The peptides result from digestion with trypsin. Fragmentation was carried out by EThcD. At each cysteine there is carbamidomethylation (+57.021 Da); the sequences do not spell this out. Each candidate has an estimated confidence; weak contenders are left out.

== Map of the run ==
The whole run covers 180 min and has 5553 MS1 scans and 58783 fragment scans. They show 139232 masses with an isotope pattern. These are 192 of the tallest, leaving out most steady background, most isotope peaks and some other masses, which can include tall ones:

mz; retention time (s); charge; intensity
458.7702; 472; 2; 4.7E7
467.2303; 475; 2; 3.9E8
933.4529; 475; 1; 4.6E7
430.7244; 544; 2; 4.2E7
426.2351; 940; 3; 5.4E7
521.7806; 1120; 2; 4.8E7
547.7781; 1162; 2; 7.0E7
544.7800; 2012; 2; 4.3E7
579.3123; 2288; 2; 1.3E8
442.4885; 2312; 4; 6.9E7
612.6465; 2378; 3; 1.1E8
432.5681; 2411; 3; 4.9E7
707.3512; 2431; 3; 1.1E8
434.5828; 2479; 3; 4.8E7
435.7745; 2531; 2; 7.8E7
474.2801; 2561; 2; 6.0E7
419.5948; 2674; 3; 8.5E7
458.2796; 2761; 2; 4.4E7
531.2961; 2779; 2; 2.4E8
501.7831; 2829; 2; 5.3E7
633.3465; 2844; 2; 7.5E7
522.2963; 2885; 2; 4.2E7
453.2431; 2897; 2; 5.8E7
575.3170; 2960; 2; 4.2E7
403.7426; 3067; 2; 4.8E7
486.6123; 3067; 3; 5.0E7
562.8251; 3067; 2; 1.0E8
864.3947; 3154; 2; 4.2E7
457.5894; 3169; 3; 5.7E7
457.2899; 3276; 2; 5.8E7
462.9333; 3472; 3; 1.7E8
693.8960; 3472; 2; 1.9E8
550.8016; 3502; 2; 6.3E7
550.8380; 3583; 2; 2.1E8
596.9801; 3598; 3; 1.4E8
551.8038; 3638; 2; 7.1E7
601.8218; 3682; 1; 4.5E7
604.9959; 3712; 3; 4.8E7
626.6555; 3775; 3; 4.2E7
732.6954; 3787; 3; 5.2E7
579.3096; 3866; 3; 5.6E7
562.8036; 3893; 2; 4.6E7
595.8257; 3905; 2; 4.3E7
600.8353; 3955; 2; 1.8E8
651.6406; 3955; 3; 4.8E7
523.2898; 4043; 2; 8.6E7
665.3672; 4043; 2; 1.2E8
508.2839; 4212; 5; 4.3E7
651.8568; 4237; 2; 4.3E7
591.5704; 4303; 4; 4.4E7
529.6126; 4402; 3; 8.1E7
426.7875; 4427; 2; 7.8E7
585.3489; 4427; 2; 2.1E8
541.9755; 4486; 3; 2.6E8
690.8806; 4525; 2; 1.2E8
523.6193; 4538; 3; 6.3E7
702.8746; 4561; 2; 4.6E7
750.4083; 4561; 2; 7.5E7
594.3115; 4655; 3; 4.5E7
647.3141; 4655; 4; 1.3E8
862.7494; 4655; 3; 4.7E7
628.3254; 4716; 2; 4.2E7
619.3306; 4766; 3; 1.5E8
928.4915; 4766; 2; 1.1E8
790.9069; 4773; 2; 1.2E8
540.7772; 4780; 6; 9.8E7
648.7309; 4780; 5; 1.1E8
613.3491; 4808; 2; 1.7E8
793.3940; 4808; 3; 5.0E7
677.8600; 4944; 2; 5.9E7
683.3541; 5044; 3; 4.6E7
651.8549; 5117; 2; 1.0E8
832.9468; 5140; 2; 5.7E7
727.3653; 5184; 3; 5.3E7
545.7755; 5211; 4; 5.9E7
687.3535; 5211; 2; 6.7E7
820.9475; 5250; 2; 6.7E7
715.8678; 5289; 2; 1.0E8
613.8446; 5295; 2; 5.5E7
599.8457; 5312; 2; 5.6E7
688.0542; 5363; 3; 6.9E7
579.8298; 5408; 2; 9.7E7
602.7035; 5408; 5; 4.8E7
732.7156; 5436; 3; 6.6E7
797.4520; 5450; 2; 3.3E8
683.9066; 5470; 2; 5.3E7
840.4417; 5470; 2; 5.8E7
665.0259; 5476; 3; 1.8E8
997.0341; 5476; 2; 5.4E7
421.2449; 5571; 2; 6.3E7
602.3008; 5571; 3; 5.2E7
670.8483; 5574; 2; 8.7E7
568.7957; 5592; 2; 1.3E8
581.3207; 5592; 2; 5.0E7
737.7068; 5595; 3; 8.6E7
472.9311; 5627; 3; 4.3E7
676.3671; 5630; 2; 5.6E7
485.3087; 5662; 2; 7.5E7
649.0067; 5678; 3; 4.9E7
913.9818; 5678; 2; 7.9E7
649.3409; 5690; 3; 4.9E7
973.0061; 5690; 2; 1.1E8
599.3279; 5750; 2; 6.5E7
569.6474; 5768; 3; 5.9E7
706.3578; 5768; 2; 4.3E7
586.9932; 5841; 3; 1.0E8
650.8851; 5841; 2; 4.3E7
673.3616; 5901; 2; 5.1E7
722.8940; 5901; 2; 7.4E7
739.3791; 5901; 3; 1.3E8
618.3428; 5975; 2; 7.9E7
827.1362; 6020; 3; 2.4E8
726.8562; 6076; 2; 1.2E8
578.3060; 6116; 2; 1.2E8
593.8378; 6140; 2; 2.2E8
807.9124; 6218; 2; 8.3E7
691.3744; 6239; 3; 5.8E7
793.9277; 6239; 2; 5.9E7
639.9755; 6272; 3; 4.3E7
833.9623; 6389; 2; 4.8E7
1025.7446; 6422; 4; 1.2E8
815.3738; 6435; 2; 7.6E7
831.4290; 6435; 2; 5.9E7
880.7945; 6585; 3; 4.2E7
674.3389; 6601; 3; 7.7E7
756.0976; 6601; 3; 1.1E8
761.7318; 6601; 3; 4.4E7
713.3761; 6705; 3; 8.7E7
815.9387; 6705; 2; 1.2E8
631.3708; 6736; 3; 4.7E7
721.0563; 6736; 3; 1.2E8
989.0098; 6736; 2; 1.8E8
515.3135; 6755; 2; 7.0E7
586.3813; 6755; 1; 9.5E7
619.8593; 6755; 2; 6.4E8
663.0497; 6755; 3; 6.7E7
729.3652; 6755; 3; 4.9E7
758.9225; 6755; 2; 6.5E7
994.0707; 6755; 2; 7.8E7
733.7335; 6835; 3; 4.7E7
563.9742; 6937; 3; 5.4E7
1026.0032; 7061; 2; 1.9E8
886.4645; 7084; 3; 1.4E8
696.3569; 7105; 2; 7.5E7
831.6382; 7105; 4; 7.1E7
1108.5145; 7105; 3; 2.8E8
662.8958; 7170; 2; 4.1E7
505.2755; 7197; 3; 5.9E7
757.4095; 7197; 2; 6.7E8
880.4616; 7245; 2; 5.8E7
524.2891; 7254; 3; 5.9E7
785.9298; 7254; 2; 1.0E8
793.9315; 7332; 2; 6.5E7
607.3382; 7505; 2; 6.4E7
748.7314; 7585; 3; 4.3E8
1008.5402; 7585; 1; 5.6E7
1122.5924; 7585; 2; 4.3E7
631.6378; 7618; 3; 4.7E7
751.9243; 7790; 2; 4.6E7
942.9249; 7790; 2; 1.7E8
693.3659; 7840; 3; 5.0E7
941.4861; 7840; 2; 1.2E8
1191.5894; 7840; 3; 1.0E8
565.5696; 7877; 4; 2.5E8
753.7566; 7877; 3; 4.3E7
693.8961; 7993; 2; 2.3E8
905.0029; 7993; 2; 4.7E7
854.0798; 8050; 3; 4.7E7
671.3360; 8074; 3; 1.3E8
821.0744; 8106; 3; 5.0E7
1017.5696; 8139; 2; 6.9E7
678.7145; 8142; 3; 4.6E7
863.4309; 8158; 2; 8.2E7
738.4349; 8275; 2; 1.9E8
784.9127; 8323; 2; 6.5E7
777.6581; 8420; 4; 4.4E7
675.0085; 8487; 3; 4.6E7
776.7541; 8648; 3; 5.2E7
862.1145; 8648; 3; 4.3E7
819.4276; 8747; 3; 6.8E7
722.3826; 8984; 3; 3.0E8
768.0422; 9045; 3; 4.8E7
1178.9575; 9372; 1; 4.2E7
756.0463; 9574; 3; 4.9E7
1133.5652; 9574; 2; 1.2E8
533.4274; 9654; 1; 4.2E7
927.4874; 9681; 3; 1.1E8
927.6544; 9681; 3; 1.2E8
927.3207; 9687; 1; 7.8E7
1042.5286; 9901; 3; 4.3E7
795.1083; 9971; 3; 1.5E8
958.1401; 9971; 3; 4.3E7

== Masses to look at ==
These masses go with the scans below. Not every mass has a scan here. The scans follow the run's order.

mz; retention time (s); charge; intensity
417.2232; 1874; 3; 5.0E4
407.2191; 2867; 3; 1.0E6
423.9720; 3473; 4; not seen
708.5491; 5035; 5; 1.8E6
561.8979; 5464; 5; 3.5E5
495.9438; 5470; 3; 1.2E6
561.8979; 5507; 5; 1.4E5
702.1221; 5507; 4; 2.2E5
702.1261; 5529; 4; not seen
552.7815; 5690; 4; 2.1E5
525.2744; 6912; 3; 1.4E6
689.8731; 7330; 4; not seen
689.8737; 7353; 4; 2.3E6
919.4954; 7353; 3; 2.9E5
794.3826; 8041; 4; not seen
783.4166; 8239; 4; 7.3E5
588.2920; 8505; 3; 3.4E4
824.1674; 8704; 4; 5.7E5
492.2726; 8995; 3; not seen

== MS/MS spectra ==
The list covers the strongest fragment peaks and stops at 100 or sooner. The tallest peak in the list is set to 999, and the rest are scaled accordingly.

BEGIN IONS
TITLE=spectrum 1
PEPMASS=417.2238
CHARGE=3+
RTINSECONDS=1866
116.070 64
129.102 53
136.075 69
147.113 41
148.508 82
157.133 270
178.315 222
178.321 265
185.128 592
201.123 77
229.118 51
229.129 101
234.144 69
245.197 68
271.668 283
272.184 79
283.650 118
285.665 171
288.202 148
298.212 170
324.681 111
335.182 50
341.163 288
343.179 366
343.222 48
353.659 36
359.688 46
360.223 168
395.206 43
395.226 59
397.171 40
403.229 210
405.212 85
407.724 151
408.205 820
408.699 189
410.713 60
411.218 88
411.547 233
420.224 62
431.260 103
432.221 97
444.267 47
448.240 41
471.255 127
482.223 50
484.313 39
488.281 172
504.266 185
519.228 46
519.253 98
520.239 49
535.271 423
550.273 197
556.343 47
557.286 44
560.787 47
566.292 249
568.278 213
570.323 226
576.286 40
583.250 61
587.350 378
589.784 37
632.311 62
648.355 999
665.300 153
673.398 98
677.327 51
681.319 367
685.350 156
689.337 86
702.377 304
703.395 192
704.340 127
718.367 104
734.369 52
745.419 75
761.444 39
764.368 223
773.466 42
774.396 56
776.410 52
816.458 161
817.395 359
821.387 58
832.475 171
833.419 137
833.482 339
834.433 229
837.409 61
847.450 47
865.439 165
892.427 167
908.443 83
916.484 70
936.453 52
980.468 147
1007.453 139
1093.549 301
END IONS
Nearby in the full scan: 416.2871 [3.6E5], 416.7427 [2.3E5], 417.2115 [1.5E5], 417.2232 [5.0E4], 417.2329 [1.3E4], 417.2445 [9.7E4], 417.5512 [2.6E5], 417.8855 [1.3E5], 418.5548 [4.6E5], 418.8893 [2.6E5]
Ion assignments: 288.202 = y2 +LR | 403.229 = y3 +D | 566.292 = y4 +Y | 283.650 = y4^2 | 681.319 = y5 +D | 341.163 = y5^2 | 272.184 = z2 +LR | 550.273 = z4 +YD | 665.300 = z5 +D | 229.118 = b2 +LD | 395.226 = b4-H2O | 201.123 = a2 | 411.218 = parent-H2O^3 | 411.547 = parent-NH3^3 | 136.075 = immonium Y
ID: LDLARDYDLR [98%]

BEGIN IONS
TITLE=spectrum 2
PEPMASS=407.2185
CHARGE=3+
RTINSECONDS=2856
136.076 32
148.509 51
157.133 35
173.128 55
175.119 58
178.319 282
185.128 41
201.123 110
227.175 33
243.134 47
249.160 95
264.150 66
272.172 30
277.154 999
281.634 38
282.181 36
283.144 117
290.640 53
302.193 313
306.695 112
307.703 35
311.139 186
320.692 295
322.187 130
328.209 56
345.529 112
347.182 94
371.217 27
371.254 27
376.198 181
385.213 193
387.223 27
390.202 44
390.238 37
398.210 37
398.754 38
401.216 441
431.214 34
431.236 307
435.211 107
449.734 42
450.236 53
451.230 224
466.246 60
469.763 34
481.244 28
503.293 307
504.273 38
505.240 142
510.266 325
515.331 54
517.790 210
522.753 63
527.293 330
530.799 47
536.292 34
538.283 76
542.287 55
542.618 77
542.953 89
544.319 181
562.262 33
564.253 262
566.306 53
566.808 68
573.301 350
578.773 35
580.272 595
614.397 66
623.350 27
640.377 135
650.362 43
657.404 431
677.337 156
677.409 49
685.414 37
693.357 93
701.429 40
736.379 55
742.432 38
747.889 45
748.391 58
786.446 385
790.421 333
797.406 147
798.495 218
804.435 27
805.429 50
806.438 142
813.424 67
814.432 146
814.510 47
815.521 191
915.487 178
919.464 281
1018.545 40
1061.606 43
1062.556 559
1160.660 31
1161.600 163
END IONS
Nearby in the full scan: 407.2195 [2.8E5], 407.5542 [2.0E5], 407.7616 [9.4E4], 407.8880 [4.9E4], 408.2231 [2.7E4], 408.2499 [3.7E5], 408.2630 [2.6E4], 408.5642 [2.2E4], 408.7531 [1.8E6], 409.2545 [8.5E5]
Ion assignments: 175.119 = y1 +R | 322.187 = y2 +F | 451.230 = y3 +E | 580.272 = y4 +E | 290.640 = y4^2 | 693.357 = y5 +L | 347.182 = y5^2 | 806.438 = y6 +L | 435.211 = z3 +EFR | 564.253 = z4 +E | 677.337 = z5 +L | 790.421 = z6 +L | 919.464 = z7 +E | 538.283 = z8^2 +R | 527.293 = b4 | 264.150 = b4^2 | 640.377 = b5 +L | 320.692 = b5^2 | 385.213 = b6^2 +E | 449.734 = b7^2 +E | 302.193 = c2 +QR | 431.236 = c3 +E | 544.319 = c4 +L | 657.404 = c5 +L | 786.446 = c6 +E | 915.487 = c7 +E | 1062.556 = c8 +F | 562.262 = y4-H2O | 281.634 = y4-H2O^2 | 510.266 = b4-NH3 | 623.350 = b5-NH3 | 401.216 = parent-H2O^3 | 227.175 = LL internal | 243.134 = EL internal
ID: QRELLEEFR [99%]

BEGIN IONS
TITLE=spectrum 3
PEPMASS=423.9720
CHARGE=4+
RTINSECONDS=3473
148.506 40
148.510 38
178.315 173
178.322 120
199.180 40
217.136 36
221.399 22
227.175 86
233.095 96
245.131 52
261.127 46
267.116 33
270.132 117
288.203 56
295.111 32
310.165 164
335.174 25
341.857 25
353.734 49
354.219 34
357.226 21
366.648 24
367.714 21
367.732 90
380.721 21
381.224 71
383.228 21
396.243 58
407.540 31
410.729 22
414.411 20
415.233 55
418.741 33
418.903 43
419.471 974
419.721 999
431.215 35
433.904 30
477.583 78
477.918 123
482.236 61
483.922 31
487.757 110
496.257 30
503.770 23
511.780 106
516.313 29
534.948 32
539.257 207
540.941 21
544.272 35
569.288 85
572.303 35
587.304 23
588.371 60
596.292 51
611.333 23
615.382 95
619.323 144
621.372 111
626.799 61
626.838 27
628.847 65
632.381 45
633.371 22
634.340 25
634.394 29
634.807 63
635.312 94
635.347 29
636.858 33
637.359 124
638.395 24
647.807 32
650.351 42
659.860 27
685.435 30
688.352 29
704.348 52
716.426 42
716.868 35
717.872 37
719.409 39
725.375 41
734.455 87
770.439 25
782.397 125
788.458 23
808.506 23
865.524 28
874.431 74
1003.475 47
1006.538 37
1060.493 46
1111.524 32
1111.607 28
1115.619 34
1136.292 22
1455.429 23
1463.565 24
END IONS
Ion assignments: 354.219 = y6^2 | 418.741 = y7^2 +E | 511.780 = y8^2 +W | 634.394 = z5 | 410.729 = z7^2 +EG | 1006.538 = z8 +W | 503.770 = z8^2 | 716.868 = z12^2 | 245.131 = b2 +IM | 587.304 = c5 | 688.352 = c6 +T | 874.431 = c7 +W | 1003.475 = c8 +E | 1060.493 = c9 +G | 647.807 = c11^2 +HP | 704.348 = c12^2 +L | 782.397 = c13^2 +R | 650.351 = y11-H2O^2 | 288.203 = z2+H | 217.136 = a2 | 419.471 = parent-H2O^4 | 419.721 = parent-NH3^4
ID: IMMPPTWEGHPLRK [99%]

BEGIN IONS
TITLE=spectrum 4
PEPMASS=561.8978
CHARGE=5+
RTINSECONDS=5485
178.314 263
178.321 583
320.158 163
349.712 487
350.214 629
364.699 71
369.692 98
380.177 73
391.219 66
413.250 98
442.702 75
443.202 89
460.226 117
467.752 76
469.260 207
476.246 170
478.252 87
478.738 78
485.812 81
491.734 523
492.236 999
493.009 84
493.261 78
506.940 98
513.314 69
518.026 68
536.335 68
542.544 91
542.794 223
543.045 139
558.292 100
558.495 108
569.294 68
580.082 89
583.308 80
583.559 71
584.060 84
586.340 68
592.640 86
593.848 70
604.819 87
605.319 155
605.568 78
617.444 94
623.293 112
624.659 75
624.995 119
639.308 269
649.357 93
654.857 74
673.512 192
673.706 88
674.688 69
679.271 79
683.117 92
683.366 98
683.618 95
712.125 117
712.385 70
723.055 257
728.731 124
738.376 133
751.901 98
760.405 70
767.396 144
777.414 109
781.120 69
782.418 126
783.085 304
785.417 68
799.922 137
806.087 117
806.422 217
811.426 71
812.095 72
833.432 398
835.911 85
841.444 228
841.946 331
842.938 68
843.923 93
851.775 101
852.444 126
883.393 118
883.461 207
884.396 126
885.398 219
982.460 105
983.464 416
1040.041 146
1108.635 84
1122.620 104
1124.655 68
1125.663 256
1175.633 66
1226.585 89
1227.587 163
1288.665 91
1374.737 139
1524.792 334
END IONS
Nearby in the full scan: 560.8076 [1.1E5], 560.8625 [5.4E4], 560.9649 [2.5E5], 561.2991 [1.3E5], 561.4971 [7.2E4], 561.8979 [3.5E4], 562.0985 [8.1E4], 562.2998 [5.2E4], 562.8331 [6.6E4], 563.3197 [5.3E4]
Ion assignments: 476.246 = y4 | 639.308 = y5 +Y | 320.158 = y5^2 | 738.376 = y6 +V | 369.692 = y6^2 | 467.752 = y8^2 +PV | 782.418 = y21^3 | 811.426 = y22^3 +S | 460.226 = z4 | 623.293 = z5 +Y | 1288.665 = z12 | 799.922 = z15^2 +RPG | 674.688 = z18^3 +YFL | 1040.041 = z19^2 +G | 806.087 = z22^3 +SLH | 851.775 = z23^3 +H | 624.659 = b17^3 | 723.055 = b20^3 +PVV | 777.414 = b21^3 +Y | 806.422 = b22^3 +S | 391.219 = c3 +HVH | 478.252 = c4 +S | 364.699 = c6^2 +LH | 785.417 = c7 +G | 604.819 = c10^2 +YFL | 506.940 = c13^3 +RPG | 592.640 = c16^3 +DAA | 728.731 = c20^3 | 783.085 = c21^3 +Y | 812.095 = c22^3 +S | 883.461 = c24^3 +VD | 835.911 = b15-NH3^2 | 558.292 = parent-H2O^5 | 558.495 = parent-NH3^5 | 624.995 = b17^3 isotope
ID: HVHSLHGYFLRPGDAALPVVYSVDR [99%]

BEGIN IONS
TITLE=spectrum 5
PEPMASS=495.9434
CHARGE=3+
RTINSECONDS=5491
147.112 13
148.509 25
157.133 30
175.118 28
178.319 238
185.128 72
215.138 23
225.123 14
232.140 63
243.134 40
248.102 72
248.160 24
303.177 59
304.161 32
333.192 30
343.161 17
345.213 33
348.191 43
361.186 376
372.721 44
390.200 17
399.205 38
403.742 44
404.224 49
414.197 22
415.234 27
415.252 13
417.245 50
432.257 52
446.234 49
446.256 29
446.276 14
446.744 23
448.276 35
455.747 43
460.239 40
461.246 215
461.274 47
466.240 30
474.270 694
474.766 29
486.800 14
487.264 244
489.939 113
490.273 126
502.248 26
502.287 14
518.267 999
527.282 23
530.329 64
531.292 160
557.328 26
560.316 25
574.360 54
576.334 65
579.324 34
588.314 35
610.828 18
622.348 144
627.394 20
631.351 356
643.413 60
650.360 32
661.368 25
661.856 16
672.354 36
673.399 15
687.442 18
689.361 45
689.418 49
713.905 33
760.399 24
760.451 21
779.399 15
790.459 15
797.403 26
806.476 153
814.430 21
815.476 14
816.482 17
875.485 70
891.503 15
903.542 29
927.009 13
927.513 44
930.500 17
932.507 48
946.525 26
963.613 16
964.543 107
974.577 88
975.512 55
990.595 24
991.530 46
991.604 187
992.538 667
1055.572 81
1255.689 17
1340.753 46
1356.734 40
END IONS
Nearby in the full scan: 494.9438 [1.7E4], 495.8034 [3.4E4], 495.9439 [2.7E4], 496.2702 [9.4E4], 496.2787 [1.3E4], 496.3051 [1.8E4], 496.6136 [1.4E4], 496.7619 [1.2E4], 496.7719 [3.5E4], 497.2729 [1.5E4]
Ion assignments: 147.112 = y1 +K | 248.160 = y2 +T | 448.276 = y4 +TV | 576.334 = y5 +Q | 689.418 = y6 +L | 345.213 = y6^2 | 760.451 = y7 +A | 946.525 = y9 +DA | 622.348 = y12^2 +PLS | 415.234 = y12^3 | 232.140 = z2 +TK | 432.257 = z4 +TV | 560.316 = z5 +Q | 673.399 = z6 +L | 372.721 = z7^2 +A | 815.476 = z8 +A | 930.500 = z9 +D | 1340.753 = z13 | 243.134 = b2 +EI | 797.403 = b8 | 557.328 = c5 | 672.354 = c6 +D | 814.430 = c8 +AA | 927.513 = c9 +L | 1055.572 = c10 +Q | 1255.689 = c12 +TV | 1356.734 = c13 +T | 816.482 = z8+H | 225.123 = b2-H2O | 779.399 = b8-H2O | 215.138 = a2 | 489.939 = parent-H2O^3 | 490.273 = parent-H2O^3 isotope
ID: EIPLSDAALQTVTK [99%]

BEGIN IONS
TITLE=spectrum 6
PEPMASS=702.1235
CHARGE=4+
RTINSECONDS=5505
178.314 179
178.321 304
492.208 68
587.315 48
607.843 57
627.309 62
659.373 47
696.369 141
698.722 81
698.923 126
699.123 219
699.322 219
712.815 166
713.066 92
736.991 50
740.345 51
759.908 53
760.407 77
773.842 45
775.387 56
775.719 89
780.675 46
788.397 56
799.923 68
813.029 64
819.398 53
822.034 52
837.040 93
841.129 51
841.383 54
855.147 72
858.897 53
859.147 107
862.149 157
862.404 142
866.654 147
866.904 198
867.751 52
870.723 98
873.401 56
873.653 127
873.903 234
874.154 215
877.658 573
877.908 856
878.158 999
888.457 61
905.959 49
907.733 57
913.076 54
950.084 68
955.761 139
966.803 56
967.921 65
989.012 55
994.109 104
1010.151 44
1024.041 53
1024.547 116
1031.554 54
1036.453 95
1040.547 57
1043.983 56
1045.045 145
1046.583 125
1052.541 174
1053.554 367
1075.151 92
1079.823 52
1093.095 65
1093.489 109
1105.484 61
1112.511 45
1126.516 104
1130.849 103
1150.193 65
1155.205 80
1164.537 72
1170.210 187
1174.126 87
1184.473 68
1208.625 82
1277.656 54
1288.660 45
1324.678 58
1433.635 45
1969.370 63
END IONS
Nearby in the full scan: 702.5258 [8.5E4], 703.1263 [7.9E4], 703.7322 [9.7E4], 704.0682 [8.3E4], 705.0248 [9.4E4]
Ion assignments: 1031.554 = z9 | 587.315 = z11^2 +AA | 1288.660 = z12 +D | 799.923 = z15^2 +RPG | 1208.625 = c10 | 759.908 = c13^2 +RPG | 888.457 = c16^2 +DAA | 1174.126 = c21^2 | 1324.678 = c24^2 +SVD | 760.407 = c13^2 isotope
ID: HVHSLHGYFLRPGDAALPVVYSVDR [90%]

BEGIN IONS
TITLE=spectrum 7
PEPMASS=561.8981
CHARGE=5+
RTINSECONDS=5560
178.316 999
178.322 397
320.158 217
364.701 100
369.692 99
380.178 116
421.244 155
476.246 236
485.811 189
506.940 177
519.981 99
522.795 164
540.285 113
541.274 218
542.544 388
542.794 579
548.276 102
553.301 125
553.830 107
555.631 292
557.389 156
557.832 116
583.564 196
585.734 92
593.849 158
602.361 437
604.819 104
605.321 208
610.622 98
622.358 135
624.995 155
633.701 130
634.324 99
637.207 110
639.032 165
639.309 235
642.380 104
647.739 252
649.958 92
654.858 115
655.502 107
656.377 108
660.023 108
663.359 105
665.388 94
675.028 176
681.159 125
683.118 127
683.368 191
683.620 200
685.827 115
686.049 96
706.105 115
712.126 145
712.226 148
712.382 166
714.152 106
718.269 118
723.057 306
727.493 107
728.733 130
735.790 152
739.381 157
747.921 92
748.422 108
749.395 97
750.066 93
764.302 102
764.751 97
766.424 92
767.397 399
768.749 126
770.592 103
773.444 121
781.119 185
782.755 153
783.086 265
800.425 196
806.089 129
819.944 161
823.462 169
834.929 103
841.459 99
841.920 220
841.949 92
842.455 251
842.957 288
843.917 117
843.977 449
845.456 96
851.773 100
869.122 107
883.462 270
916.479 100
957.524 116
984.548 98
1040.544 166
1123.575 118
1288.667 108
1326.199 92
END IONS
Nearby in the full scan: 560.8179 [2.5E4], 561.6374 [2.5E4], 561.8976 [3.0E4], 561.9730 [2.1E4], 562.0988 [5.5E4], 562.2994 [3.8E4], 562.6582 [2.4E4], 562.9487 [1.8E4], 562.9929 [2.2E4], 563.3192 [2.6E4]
The same precursor as scan 4. Recurring here: that scan's c24^3, y4, y5, y5^2, y6^2, z12, z22^3 and z23^3.
Ion assignments: 476.246 = y4 | 639.309 = y5 +Y | 320.158 = y5^2 | 369.692 = y6^2 +V | 1288.667 = z12 | 739.381 = z20^3 | 806.089 = z22^3 +SL | 851.773 = z23^3 +H | 723.057 = b20^3 | 364.701 = c6^2 | 548.276 = c9^2 +GYF | 604.819 = c10^2 +L | 506.940 = c13^3 +RPG | 728.733 = c20^3 | 783.086 = c21^3 +Y | 883.462 = c24^3 +SVD | 1326.199 = y24-NH3^2
ID: HVHSLHGYFLRPGDAALPVVYSVDR [90%]

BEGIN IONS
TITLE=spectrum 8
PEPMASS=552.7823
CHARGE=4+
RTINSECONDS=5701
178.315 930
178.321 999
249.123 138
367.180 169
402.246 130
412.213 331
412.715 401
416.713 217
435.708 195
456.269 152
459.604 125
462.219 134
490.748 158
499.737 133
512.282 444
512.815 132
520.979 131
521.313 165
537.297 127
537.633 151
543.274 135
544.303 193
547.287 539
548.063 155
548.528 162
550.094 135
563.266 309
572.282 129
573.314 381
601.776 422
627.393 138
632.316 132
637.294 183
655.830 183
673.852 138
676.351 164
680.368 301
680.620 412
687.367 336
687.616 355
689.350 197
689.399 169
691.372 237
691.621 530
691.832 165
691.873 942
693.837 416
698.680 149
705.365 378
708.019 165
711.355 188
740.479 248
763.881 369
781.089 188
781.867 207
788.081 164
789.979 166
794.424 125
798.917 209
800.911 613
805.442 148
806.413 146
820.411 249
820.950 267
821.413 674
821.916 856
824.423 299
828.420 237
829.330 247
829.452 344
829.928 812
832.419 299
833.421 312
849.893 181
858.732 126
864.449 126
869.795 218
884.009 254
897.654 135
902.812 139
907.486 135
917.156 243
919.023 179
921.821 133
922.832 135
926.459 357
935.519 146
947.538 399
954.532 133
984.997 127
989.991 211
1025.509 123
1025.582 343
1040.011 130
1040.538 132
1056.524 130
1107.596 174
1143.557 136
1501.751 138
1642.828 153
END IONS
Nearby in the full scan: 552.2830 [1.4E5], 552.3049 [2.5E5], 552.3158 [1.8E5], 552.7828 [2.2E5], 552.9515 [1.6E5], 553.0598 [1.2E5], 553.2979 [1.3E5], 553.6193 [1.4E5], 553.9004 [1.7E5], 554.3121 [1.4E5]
Ion assignments: 1642.828 = y14 | 821.916 = y14^2 | 689.350 = y18^3 | 935.519 = z8 | 989.991 = z17^2 | 1025.509 = z18^2 +A | 711.355 = c7 | 1056.524 = c10 +MLT | 1143.557 = c11 +S | 572.282 = c11^2 | 849.893 = c15^2 | 1040.011 = c19^2 | 548.528 = parent-NH3^4
ID: AAAQHSQMLTSMWTHIPGLK [90%]

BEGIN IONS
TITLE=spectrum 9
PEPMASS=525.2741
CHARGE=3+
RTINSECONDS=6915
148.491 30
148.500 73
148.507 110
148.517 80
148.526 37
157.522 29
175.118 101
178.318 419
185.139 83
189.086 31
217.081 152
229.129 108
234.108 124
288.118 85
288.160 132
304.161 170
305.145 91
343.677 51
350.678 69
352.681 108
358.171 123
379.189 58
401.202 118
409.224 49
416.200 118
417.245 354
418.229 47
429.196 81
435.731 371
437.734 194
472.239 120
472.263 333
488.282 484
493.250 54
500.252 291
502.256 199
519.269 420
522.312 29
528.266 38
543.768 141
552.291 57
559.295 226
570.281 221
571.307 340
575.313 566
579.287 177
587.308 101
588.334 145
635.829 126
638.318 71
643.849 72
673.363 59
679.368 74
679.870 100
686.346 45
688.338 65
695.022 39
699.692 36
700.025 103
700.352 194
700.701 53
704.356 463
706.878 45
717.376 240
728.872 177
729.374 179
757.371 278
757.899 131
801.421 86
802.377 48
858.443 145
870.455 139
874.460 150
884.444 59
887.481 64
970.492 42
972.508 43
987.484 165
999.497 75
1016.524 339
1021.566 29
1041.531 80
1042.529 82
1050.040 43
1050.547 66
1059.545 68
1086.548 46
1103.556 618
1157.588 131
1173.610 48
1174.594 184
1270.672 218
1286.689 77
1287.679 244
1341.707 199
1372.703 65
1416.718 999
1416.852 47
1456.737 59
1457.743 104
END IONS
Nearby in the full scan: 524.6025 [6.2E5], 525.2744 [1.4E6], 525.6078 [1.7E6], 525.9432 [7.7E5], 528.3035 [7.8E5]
Ion assignments: 175.118 = y1 +R | 304.161 = y2 +E | 417.245 = y3 +L | 488.282 = y4 +A | 575.313 = y5 +S | 288.160 = y5^2 | 704.356 = y6 +E | 352.681 = y6^2 | 409.224 = y7^2 +L | 874.460 = y8 +G | 437.734 = y8^2 | 502.256 = y9^2 +E | 1173.610 = y11 +AV | 587.308 = y11^2 | 1286.689 = y12 +L | 643.849 = y12^2 | 679.368 = y13^2 +A | 472.263 = z4 | 559.295 = z5 +S | 688.338 = z6 +E | 801.421 = z7 +L | 858.443 = z8 +G | 987.484 = z9 +E | 1341.707 = z13 | 1456.737 = z14 +D | 728.872 = z14^2 | 217.081 = b2 +TD | 288.118 = b3 +A | 401.202 = b4 +L | 472.239 = b5 +A | 571.307 = b6 +V | 700.352 = b7 +E | 757.371 = b8 +G | 870.455 = b9 +L | 999.497 = b10 +E | 234.108 = c2 +TD | 305.145 = c3 +A | 418.229 = c4 +L | 588.334 = c6 +AV | 717.376 = c7 +E | 887.481 = c9 +GL | 1016.524 = c10 +E | 1103.556 = c11 +S | 1174.594 = c12 +A | 1287.679 = c13 +L | 1416.718 = c14 +E | 686.346 = y6-H2O | 343.677 = y6-H2O^2 | 493.250 = y9-H2O^2 | 1457.743 = z14+H | 189.086 = a2 | 729.374 = a8 | 519.269 = parent-H2O^3 | 429.196 = EGLE internal | 679.870 = y13^2 isotope
ID: TDALAVEGLESALER [99%]

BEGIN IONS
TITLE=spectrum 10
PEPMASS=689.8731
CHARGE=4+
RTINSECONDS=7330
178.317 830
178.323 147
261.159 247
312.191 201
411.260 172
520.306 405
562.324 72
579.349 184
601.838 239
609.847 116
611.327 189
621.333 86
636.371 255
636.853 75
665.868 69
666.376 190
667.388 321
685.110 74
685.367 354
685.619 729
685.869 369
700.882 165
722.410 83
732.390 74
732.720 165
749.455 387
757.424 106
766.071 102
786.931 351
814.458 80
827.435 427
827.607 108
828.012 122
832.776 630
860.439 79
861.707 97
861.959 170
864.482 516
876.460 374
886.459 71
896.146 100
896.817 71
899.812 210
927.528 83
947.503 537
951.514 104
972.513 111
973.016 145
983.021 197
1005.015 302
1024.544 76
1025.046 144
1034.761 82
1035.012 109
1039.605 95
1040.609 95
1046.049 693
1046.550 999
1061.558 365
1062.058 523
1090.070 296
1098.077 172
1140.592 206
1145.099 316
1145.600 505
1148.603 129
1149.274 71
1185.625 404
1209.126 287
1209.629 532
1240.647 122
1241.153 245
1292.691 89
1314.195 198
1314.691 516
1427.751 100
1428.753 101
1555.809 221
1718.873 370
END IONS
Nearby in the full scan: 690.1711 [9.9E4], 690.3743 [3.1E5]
Ion assignments: 927.528 = y8 | 609.847 = y10^2 +YK | 1098.077 = y19^2 | 732.390 = y19^3 | 1148.603 = y20^2 +T | 766.071 = y20^3 | 832.776 = y22^3 +SI | 667.388 = z6 | 814.458 = z7 +F | 1039.605 = z9 +KP | 520.306 = z9^2 | 601.838 = z10^2 +Y | 665.868 = z11^2 +Q | 722.410 = z12^2 +L | 786.931 = z13^2 +E | 947.503 = z16^2 +SHP | 1005.015 = z17^2 +D | 1061.558 = z18^2 +L | 1090.070 = z19^2 +G | 1140.592 = z20^2 +T | 1240.647 = z22^2 +SI | 827.435 = z22^3 | 261.159 = b2 +LF | 562.324 = b5 +SIT | 579.349 = c5 | 636.371 = c6 +G | 749.455 = c7 +L | 864.482 = c8 +D | 951.514 = c9 +S | 1185.625 = c11 +HP | 1427.751 = c13 +EL | 1555.809 = c14 +Q | 1718.873 = c15 +Y | 972.513 = c17^2 +KP | 1046.049 = c18^2 +F | 1145.099 = c20^2 +TP | 1209.126 = c21^2 +Q | 1314.195 = c23^2 +IP | 876.460 = c23^3 | 666.376 = y6-NH3 | 1040.609 = z9+H | 685.367 = parent-H2O^4 | 685.619 = parent-NH3^4 | 685.869 = parent-NH3^4 isotope | 732.720 = y19^3 isotope | 973.016 = c17^2 isotope | 1046.550 = c18^2 isotope | 1062.058 = z18^2 isotope | 1145.600 = c20^2 isotope | 1209.629 = c21^2 isotope | 1241.153 = z22^2 isotope | 1314.691 = c23^2 isotope | 1428.753 = c13 isotope
ID: LFSITGLDSHPELQYKPFTPQIPK [99%]

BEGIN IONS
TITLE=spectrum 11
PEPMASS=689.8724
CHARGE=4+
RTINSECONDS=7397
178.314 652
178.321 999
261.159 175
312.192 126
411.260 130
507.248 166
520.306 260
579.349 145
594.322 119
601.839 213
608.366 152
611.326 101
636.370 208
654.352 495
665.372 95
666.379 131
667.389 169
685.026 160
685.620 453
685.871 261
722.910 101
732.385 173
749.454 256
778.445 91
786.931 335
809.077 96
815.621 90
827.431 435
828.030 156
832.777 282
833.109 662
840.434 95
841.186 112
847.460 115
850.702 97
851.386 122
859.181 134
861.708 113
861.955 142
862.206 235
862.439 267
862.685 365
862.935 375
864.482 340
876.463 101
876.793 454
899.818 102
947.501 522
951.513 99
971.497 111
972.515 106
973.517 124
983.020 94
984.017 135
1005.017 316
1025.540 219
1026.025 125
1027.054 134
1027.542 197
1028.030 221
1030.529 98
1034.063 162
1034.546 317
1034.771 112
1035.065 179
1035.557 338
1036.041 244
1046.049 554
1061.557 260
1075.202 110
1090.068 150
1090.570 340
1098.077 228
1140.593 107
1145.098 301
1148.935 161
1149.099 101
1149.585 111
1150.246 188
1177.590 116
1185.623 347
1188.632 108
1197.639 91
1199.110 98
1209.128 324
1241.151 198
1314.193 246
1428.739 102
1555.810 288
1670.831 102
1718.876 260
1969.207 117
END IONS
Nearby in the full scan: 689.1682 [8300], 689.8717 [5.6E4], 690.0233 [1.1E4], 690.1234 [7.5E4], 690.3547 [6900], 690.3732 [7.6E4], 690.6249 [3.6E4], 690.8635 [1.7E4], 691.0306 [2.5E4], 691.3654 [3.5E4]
Same precursor as scan 10. Recurring here: scan 10's z10^2, z13^2, z16^2, z17^2, z18^2, z19^2, z20^2 and z22^3.
Ion assignments: 1098.077 = y19^2 | 732.385 = y19^3 | 832.777 = y22^3 +SIT | 667.389 = z6 | 520.306 = z9^2 +KPF | 601.839 = z10^2 +Y | 786.931 = z13^2 +ELQ | 947.501 = z16^2 +SHP | 1005.017 = z17^2 +D | 1061.557 = z18^2 +L | 1090.068 = z19^2 +G | 1140.593 = z20^2 +T | 827.431 = z22^3 +SI | 261.159 = b2 +LF | 847.460 = b8 | 579.349 = c5 | 636.370 = c6 +G | 749.454 = c7 +L | 864.482 = c8 +D | 951.513 = c9 +S | 1185.623 = c11 +HP | 1555.810 = c14 +ELQ | 1718.876 = c15 +Y | 972.515 = c17^2 +KP | 1046.049 = c18^2 +F | 1145.098 = c20^2 +TP | 1209.128 = c21^2 +Q | 1314.193 = c23^2 +IP | 876.463 = c23^3 | 666.379 = y6-NH3 | 685.620 = parent-NH3^4 | 685.871 = parent-NH3^4 isotope | 833.109 = y22^3 isotope | 1090.570 = z19^2 isotope
ID: LFSITGLDSHPELQYKPFTPQIPK [99%]

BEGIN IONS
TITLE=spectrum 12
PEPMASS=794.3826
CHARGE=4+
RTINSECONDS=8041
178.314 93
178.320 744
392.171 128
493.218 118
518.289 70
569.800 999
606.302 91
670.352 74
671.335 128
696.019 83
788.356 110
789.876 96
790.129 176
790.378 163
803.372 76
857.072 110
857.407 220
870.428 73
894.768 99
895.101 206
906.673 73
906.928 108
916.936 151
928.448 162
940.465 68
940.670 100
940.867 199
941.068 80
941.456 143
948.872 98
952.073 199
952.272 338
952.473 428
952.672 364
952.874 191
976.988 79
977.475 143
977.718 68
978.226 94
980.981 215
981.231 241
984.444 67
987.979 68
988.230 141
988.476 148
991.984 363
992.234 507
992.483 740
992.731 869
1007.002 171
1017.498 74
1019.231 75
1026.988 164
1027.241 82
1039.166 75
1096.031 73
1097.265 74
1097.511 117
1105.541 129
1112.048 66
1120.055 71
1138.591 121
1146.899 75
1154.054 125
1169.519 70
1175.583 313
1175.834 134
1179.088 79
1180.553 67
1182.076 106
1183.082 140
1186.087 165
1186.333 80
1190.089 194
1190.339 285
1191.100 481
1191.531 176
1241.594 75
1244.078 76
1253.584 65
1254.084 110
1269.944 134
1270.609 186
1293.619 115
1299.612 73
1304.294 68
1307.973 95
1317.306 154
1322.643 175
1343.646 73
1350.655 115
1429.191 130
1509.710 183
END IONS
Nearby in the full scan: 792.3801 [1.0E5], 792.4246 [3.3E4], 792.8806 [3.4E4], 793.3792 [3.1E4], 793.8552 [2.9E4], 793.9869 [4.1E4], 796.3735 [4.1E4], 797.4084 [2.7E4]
Ion assignments: 392.171 = y3 +GCR | 493.218 = y4 +T | 606.302 = y5 +L | 1343.646 = z12 | 1096.031 = z20^2 | 1253.584 = z23^2 +AED | 670.352 = c6 | 870.428 = c8 +AE | 803.372 = c15^2 | 916.936 = c17^2 +NI | 1244.078 = c23^2 | 1293.619 = c24^2 +V | 1429.191 = c27^2 +LTG | 671.335 = y12-H2O^2 | 984.444 = c9-H | 789.876 = parent-H2O^4 | 790.129 = parent-NH3^4 | 790.378 = parent-NH3^4 isotope | 1254.084 = z23^2 isotope
ID: SPNPEKAEDSASFLDNINPDSLQVLTGCR [90%]

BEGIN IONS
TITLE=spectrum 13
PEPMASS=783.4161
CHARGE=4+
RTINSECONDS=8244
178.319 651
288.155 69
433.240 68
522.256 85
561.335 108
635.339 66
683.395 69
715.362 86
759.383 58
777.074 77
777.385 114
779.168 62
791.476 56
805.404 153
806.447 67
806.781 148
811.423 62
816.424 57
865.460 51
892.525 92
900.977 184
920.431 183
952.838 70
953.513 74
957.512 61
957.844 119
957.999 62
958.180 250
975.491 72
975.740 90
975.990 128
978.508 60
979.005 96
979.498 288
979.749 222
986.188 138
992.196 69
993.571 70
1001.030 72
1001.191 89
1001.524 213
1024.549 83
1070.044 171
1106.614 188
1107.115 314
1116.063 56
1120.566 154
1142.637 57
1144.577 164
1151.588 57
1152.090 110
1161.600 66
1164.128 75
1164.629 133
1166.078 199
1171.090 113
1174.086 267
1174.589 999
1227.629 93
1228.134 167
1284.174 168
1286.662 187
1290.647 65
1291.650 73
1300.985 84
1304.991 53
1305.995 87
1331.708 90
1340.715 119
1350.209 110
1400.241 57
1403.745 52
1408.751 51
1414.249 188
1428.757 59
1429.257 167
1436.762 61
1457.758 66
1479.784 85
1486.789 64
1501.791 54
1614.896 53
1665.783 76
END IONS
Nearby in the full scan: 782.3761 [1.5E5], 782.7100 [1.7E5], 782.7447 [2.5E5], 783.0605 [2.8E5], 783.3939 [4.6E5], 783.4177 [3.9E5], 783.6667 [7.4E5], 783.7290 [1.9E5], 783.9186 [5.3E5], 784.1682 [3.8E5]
Ion assignments: 957.844 = y26^3 | 1486.789 = y27^2 +T | 791.476 = z7 | 892.525 = z8 +T | 993.571 = z9 +T | 1331.708 = z12 +NSH | 1614.896 = z15 +LVA | 1106.614 = z20^2 | 1164.128 = z21^2 +D | 1350.209 = z24^2 +KDE | 986.188 = z27^3 +TGV | 433.240 = c5 | 561.335 = c6 +K | 805.404 = c8 +DE | 920.431 = c9 +D | 759.383 = c14^2 | 865.460 = c16^2 +LV | 900.977 = c17^2 +A | 957.999 = c18^2 +N | 1070.044 = c20^2 +SH | 1120.566 = c21^2 +T | 1171.090 = c22^2 +T | 1227.629 = c23^2 +L | 1284.174 = c24^2 +L | 1340.715 = c25^2 +L | 1414.249 = c26^2 +F | 1457.758 = c27^2 +S | 1001.191 = c28^3 +S | 1403.745 = z13+H | 958.180 = y26^3 isotope | 1001.524 = c28^3 isotope | 1107.115 = z20^2 isotope | 1164.629 = z21^2 isotope | 1228.134 = c23^2 isotope
ID: SATGVKDEDYIAHLLVANSHTTLLLFSSK [99%]

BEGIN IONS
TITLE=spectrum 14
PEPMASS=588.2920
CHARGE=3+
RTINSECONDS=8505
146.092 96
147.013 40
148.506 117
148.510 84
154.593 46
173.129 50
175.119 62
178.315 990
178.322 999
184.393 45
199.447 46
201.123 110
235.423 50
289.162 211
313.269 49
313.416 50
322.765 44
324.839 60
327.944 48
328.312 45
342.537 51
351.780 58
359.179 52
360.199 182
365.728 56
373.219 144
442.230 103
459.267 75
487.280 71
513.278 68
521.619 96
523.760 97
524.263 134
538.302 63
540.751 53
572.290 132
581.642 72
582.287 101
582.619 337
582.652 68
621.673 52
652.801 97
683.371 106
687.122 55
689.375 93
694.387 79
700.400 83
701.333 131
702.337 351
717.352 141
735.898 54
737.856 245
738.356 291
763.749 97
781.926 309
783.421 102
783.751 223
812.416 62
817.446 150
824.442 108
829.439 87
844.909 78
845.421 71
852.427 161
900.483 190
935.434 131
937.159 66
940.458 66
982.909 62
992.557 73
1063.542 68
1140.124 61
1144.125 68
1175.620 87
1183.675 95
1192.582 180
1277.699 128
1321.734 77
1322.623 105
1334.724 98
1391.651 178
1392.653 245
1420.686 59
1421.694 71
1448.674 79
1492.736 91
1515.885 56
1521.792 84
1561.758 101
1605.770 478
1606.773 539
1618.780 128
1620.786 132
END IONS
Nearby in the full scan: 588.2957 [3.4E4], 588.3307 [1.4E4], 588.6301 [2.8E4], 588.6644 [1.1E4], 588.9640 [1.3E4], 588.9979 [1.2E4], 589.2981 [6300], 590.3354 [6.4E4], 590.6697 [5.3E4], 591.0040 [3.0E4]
Ion assignments: 175.119 = y1 +R | 289.162 = y2 +N | 360.199 = y3 +A | 459.267 = y4 +V | 717.352 = y6 +EE | 359.179 = y6^2 | 540.751 = y9^2 +EAY | 572.290 = z5 | 701.333 = z6 +E | 935.434 = z8 +AY | 1391.651 = z12 | 1448.674 = z13 +G | 1561.758 = z14 +L | 1618.780 = z15 +G | 683.371 = b7 | 812.416 = b8 +E | 146.092 = c1 +Q | 373.219 = c4 +GLG | 700.400 = c7 +DVI | 829.439 = c8 +E | 900.483 = c9 +A | 1063.542 = c10 +Y | 1192.582 = c11 +E | 1420.686 = c13 +EV | 1605.770 = c15 +AN | 702.337 = z6+H | 582.287 = parent-H2O^3 | 582.619 = parent-NH3^3 | 1392.653 = z12 isotope | 1421.694 = c13 isotope | 1606.773 = c15 isotope
ID: QGLGDVIEAYEEVANR [99%]

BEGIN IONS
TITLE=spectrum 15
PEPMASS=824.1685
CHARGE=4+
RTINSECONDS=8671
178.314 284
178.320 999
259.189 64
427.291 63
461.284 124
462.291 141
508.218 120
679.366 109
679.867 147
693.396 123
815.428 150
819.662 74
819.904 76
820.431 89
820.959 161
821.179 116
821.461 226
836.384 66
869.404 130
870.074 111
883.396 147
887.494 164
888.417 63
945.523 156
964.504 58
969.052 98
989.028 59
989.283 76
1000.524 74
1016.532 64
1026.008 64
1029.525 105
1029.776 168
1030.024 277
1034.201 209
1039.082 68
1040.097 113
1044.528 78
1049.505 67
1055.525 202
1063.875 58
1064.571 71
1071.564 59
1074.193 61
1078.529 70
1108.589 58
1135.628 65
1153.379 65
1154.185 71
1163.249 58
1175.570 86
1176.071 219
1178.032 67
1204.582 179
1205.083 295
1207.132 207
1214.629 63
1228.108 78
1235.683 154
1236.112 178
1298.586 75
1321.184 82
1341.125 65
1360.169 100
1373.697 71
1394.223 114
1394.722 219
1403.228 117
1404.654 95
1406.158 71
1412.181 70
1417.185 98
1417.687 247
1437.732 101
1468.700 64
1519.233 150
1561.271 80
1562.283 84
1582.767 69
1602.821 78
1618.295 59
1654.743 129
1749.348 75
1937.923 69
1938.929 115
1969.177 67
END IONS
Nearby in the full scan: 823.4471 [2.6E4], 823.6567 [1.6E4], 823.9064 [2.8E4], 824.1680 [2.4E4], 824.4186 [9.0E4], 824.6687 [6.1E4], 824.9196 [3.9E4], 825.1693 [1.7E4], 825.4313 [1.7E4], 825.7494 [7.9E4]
Ion assignments: 259.189 = z2 +KK | 461.284 = z4 +TT | 887.494 = z8 | 679.366 = z12^2 | 820.959 = z15^2 +VAL | 1394.223 = z25^2 | 1437.732 = z26^2 +S | 508.218 = c5 | 883.396 = c8 +FLD | 1654.743 = c15 | 1937.923 = c18 +VAL | 1176.071 = c21^2 +HYL | 1204.582 = c22^2 +G | 1360.169 = c25^2 +LPT | 1417.687 = c26^2 +D | 1055.525 = c29^3 +TTK | 462.291 = z4+H | 945.523 = z9+H | 819.662 = parent-H2O^4 | 819.904 = parent-NH3^4 | 679.867 = z12^2 isotope | 821.461 = z15^2 isotope | 1205.083 = c22^2 isotope | 1394.722 = z25^2 isotope | 1938.929 = c18 isotope
ID: SCGVSFLDSPTEM[+15.9949]LPVALHYLGLPTDTTKK [90%]

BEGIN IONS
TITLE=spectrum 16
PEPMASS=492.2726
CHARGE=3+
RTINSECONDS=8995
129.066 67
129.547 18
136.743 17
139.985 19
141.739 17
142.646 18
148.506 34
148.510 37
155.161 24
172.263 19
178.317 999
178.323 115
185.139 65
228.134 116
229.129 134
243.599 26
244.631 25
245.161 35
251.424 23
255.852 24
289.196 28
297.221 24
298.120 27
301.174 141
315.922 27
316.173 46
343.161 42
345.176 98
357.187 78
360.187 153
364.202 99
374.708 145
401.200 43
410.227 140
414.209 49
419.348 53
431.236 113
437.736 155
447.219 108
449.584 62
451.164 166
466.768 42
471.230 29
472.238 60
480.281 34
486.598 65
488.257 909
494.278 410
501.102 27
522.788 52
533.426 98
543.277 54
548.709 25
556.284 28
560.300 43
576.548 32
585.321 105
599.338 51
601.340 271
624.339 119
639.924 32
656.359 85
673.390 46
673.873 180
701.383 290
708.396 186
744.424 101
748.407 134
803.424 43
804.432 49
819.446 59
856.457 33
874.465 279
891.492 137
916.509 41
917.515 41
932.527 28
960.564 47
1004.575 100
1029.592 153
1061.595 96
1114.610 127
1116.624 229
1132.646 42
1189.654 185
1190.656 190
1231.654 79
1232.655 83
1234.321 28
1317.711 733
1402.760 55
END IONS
Ion assignments: 431.236 = y3 +QQR | 488.257 = y4 +G | 244.631 = y4^2 | 601.340 = y5 +I | 301.174 = y5^2 | 748.407 = y6 +F | 374.708 = y6^2 | 819.446 = y7 +A | 410.227 = y7^2 | 932.527 = y8 +L | 466.768 = y8^2 | 1132.646 = y10 +SL | 624.339 = y11^2 +D | 673.873 = y12^2 +V | 449.584 = y12^3 | 472.238 = z4 | 585.321 = z5 +I | 803.424 = z7 +AF | 916.509 = z8 +L | 1029.592 = z9 +L | 1116.624 = z10 +S | 1231.654 = z11 +D | 701.383 = z13^2 +AV | 129.066 = b2 +GA | 228.134 = b3 +V | 343.161 = b4 +D | 543.277 = b6 +SL | 656.359 = b7 +L | 874.465 = b9 +AF | 245.161 = c3 +GAV | 360.187 = c4 +D | 447.219 = c5 +S | 560.300 = c6 +L | 673.390 = c7 +L | 744.424 = c8 +A | 891.492 = c9 +F | 1004.575 = c10 +I | 1061.595 = c11 +G | 1189.654 = c12 +Q | 1317.711 = c13 +Q | 414.209 = y3-NH3 | 471.230 = y4-NH3 | 804.432 = z7+H | 917.515 = z8+H | 1232.655 = z11+H | 1402.760 = z13+H | 856.457 = b9-H2O | 486.598 = parent-NH3^3 | 1190.656 = c12 isotope
ID: GAVDSLLAFIGQQR [75%]; else GAVDSLLAFLGQQR [25%]
These differ only by I and L, which have the same mass.

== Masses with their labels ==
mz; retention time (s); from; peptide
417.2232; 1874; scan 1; LDLARDYDLR
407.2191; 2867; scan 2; QRELLEEFR
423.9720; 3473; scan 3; IMMPPTWEGHPLRK
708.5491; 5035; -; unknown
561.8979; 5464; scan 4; HVHSLHGYFLRPGDAALPVVYSVDR
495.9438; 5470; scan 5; EIPLSDAALQTVTK
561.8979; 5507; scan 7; HVHSLHGYFLRPGDAALPVVYSVDR
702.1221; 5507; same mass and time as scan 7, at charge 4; HVHSLHGYFLRPGDAALPVVYSVDR
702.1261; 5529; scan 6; HVHSLHGYFLRPGDAALPVVYSVDR
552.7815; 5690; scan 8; AAAQHSQMLTSMWTHIPGLK
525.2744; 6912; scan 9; TDALAVEGLESALER
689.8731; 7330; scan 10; LFSITGLDSHPELQYKPFTPQIPK
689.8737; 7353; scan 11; LFSITGLDSHPELQYKPFTPQIPK
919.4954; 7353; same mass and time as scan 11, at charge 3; LFSITGLDSHPELQYKPFTPQIPK
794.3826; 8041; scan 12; SPNPEKAEDSASFLDNINPDSLQVLTGCR
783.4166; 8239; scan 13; SATGVKDEDYIAHLLVANSHTTLLLFSSK
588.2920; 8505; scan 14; QGLGDVIEAYEEVANR
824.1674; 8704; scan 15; SCGVSFLDSPTEM[+15.9949]LPVALHYLGLPTDTTKK
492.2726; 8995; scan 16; GAVDSLLAFIGQQR (I or L uncertain)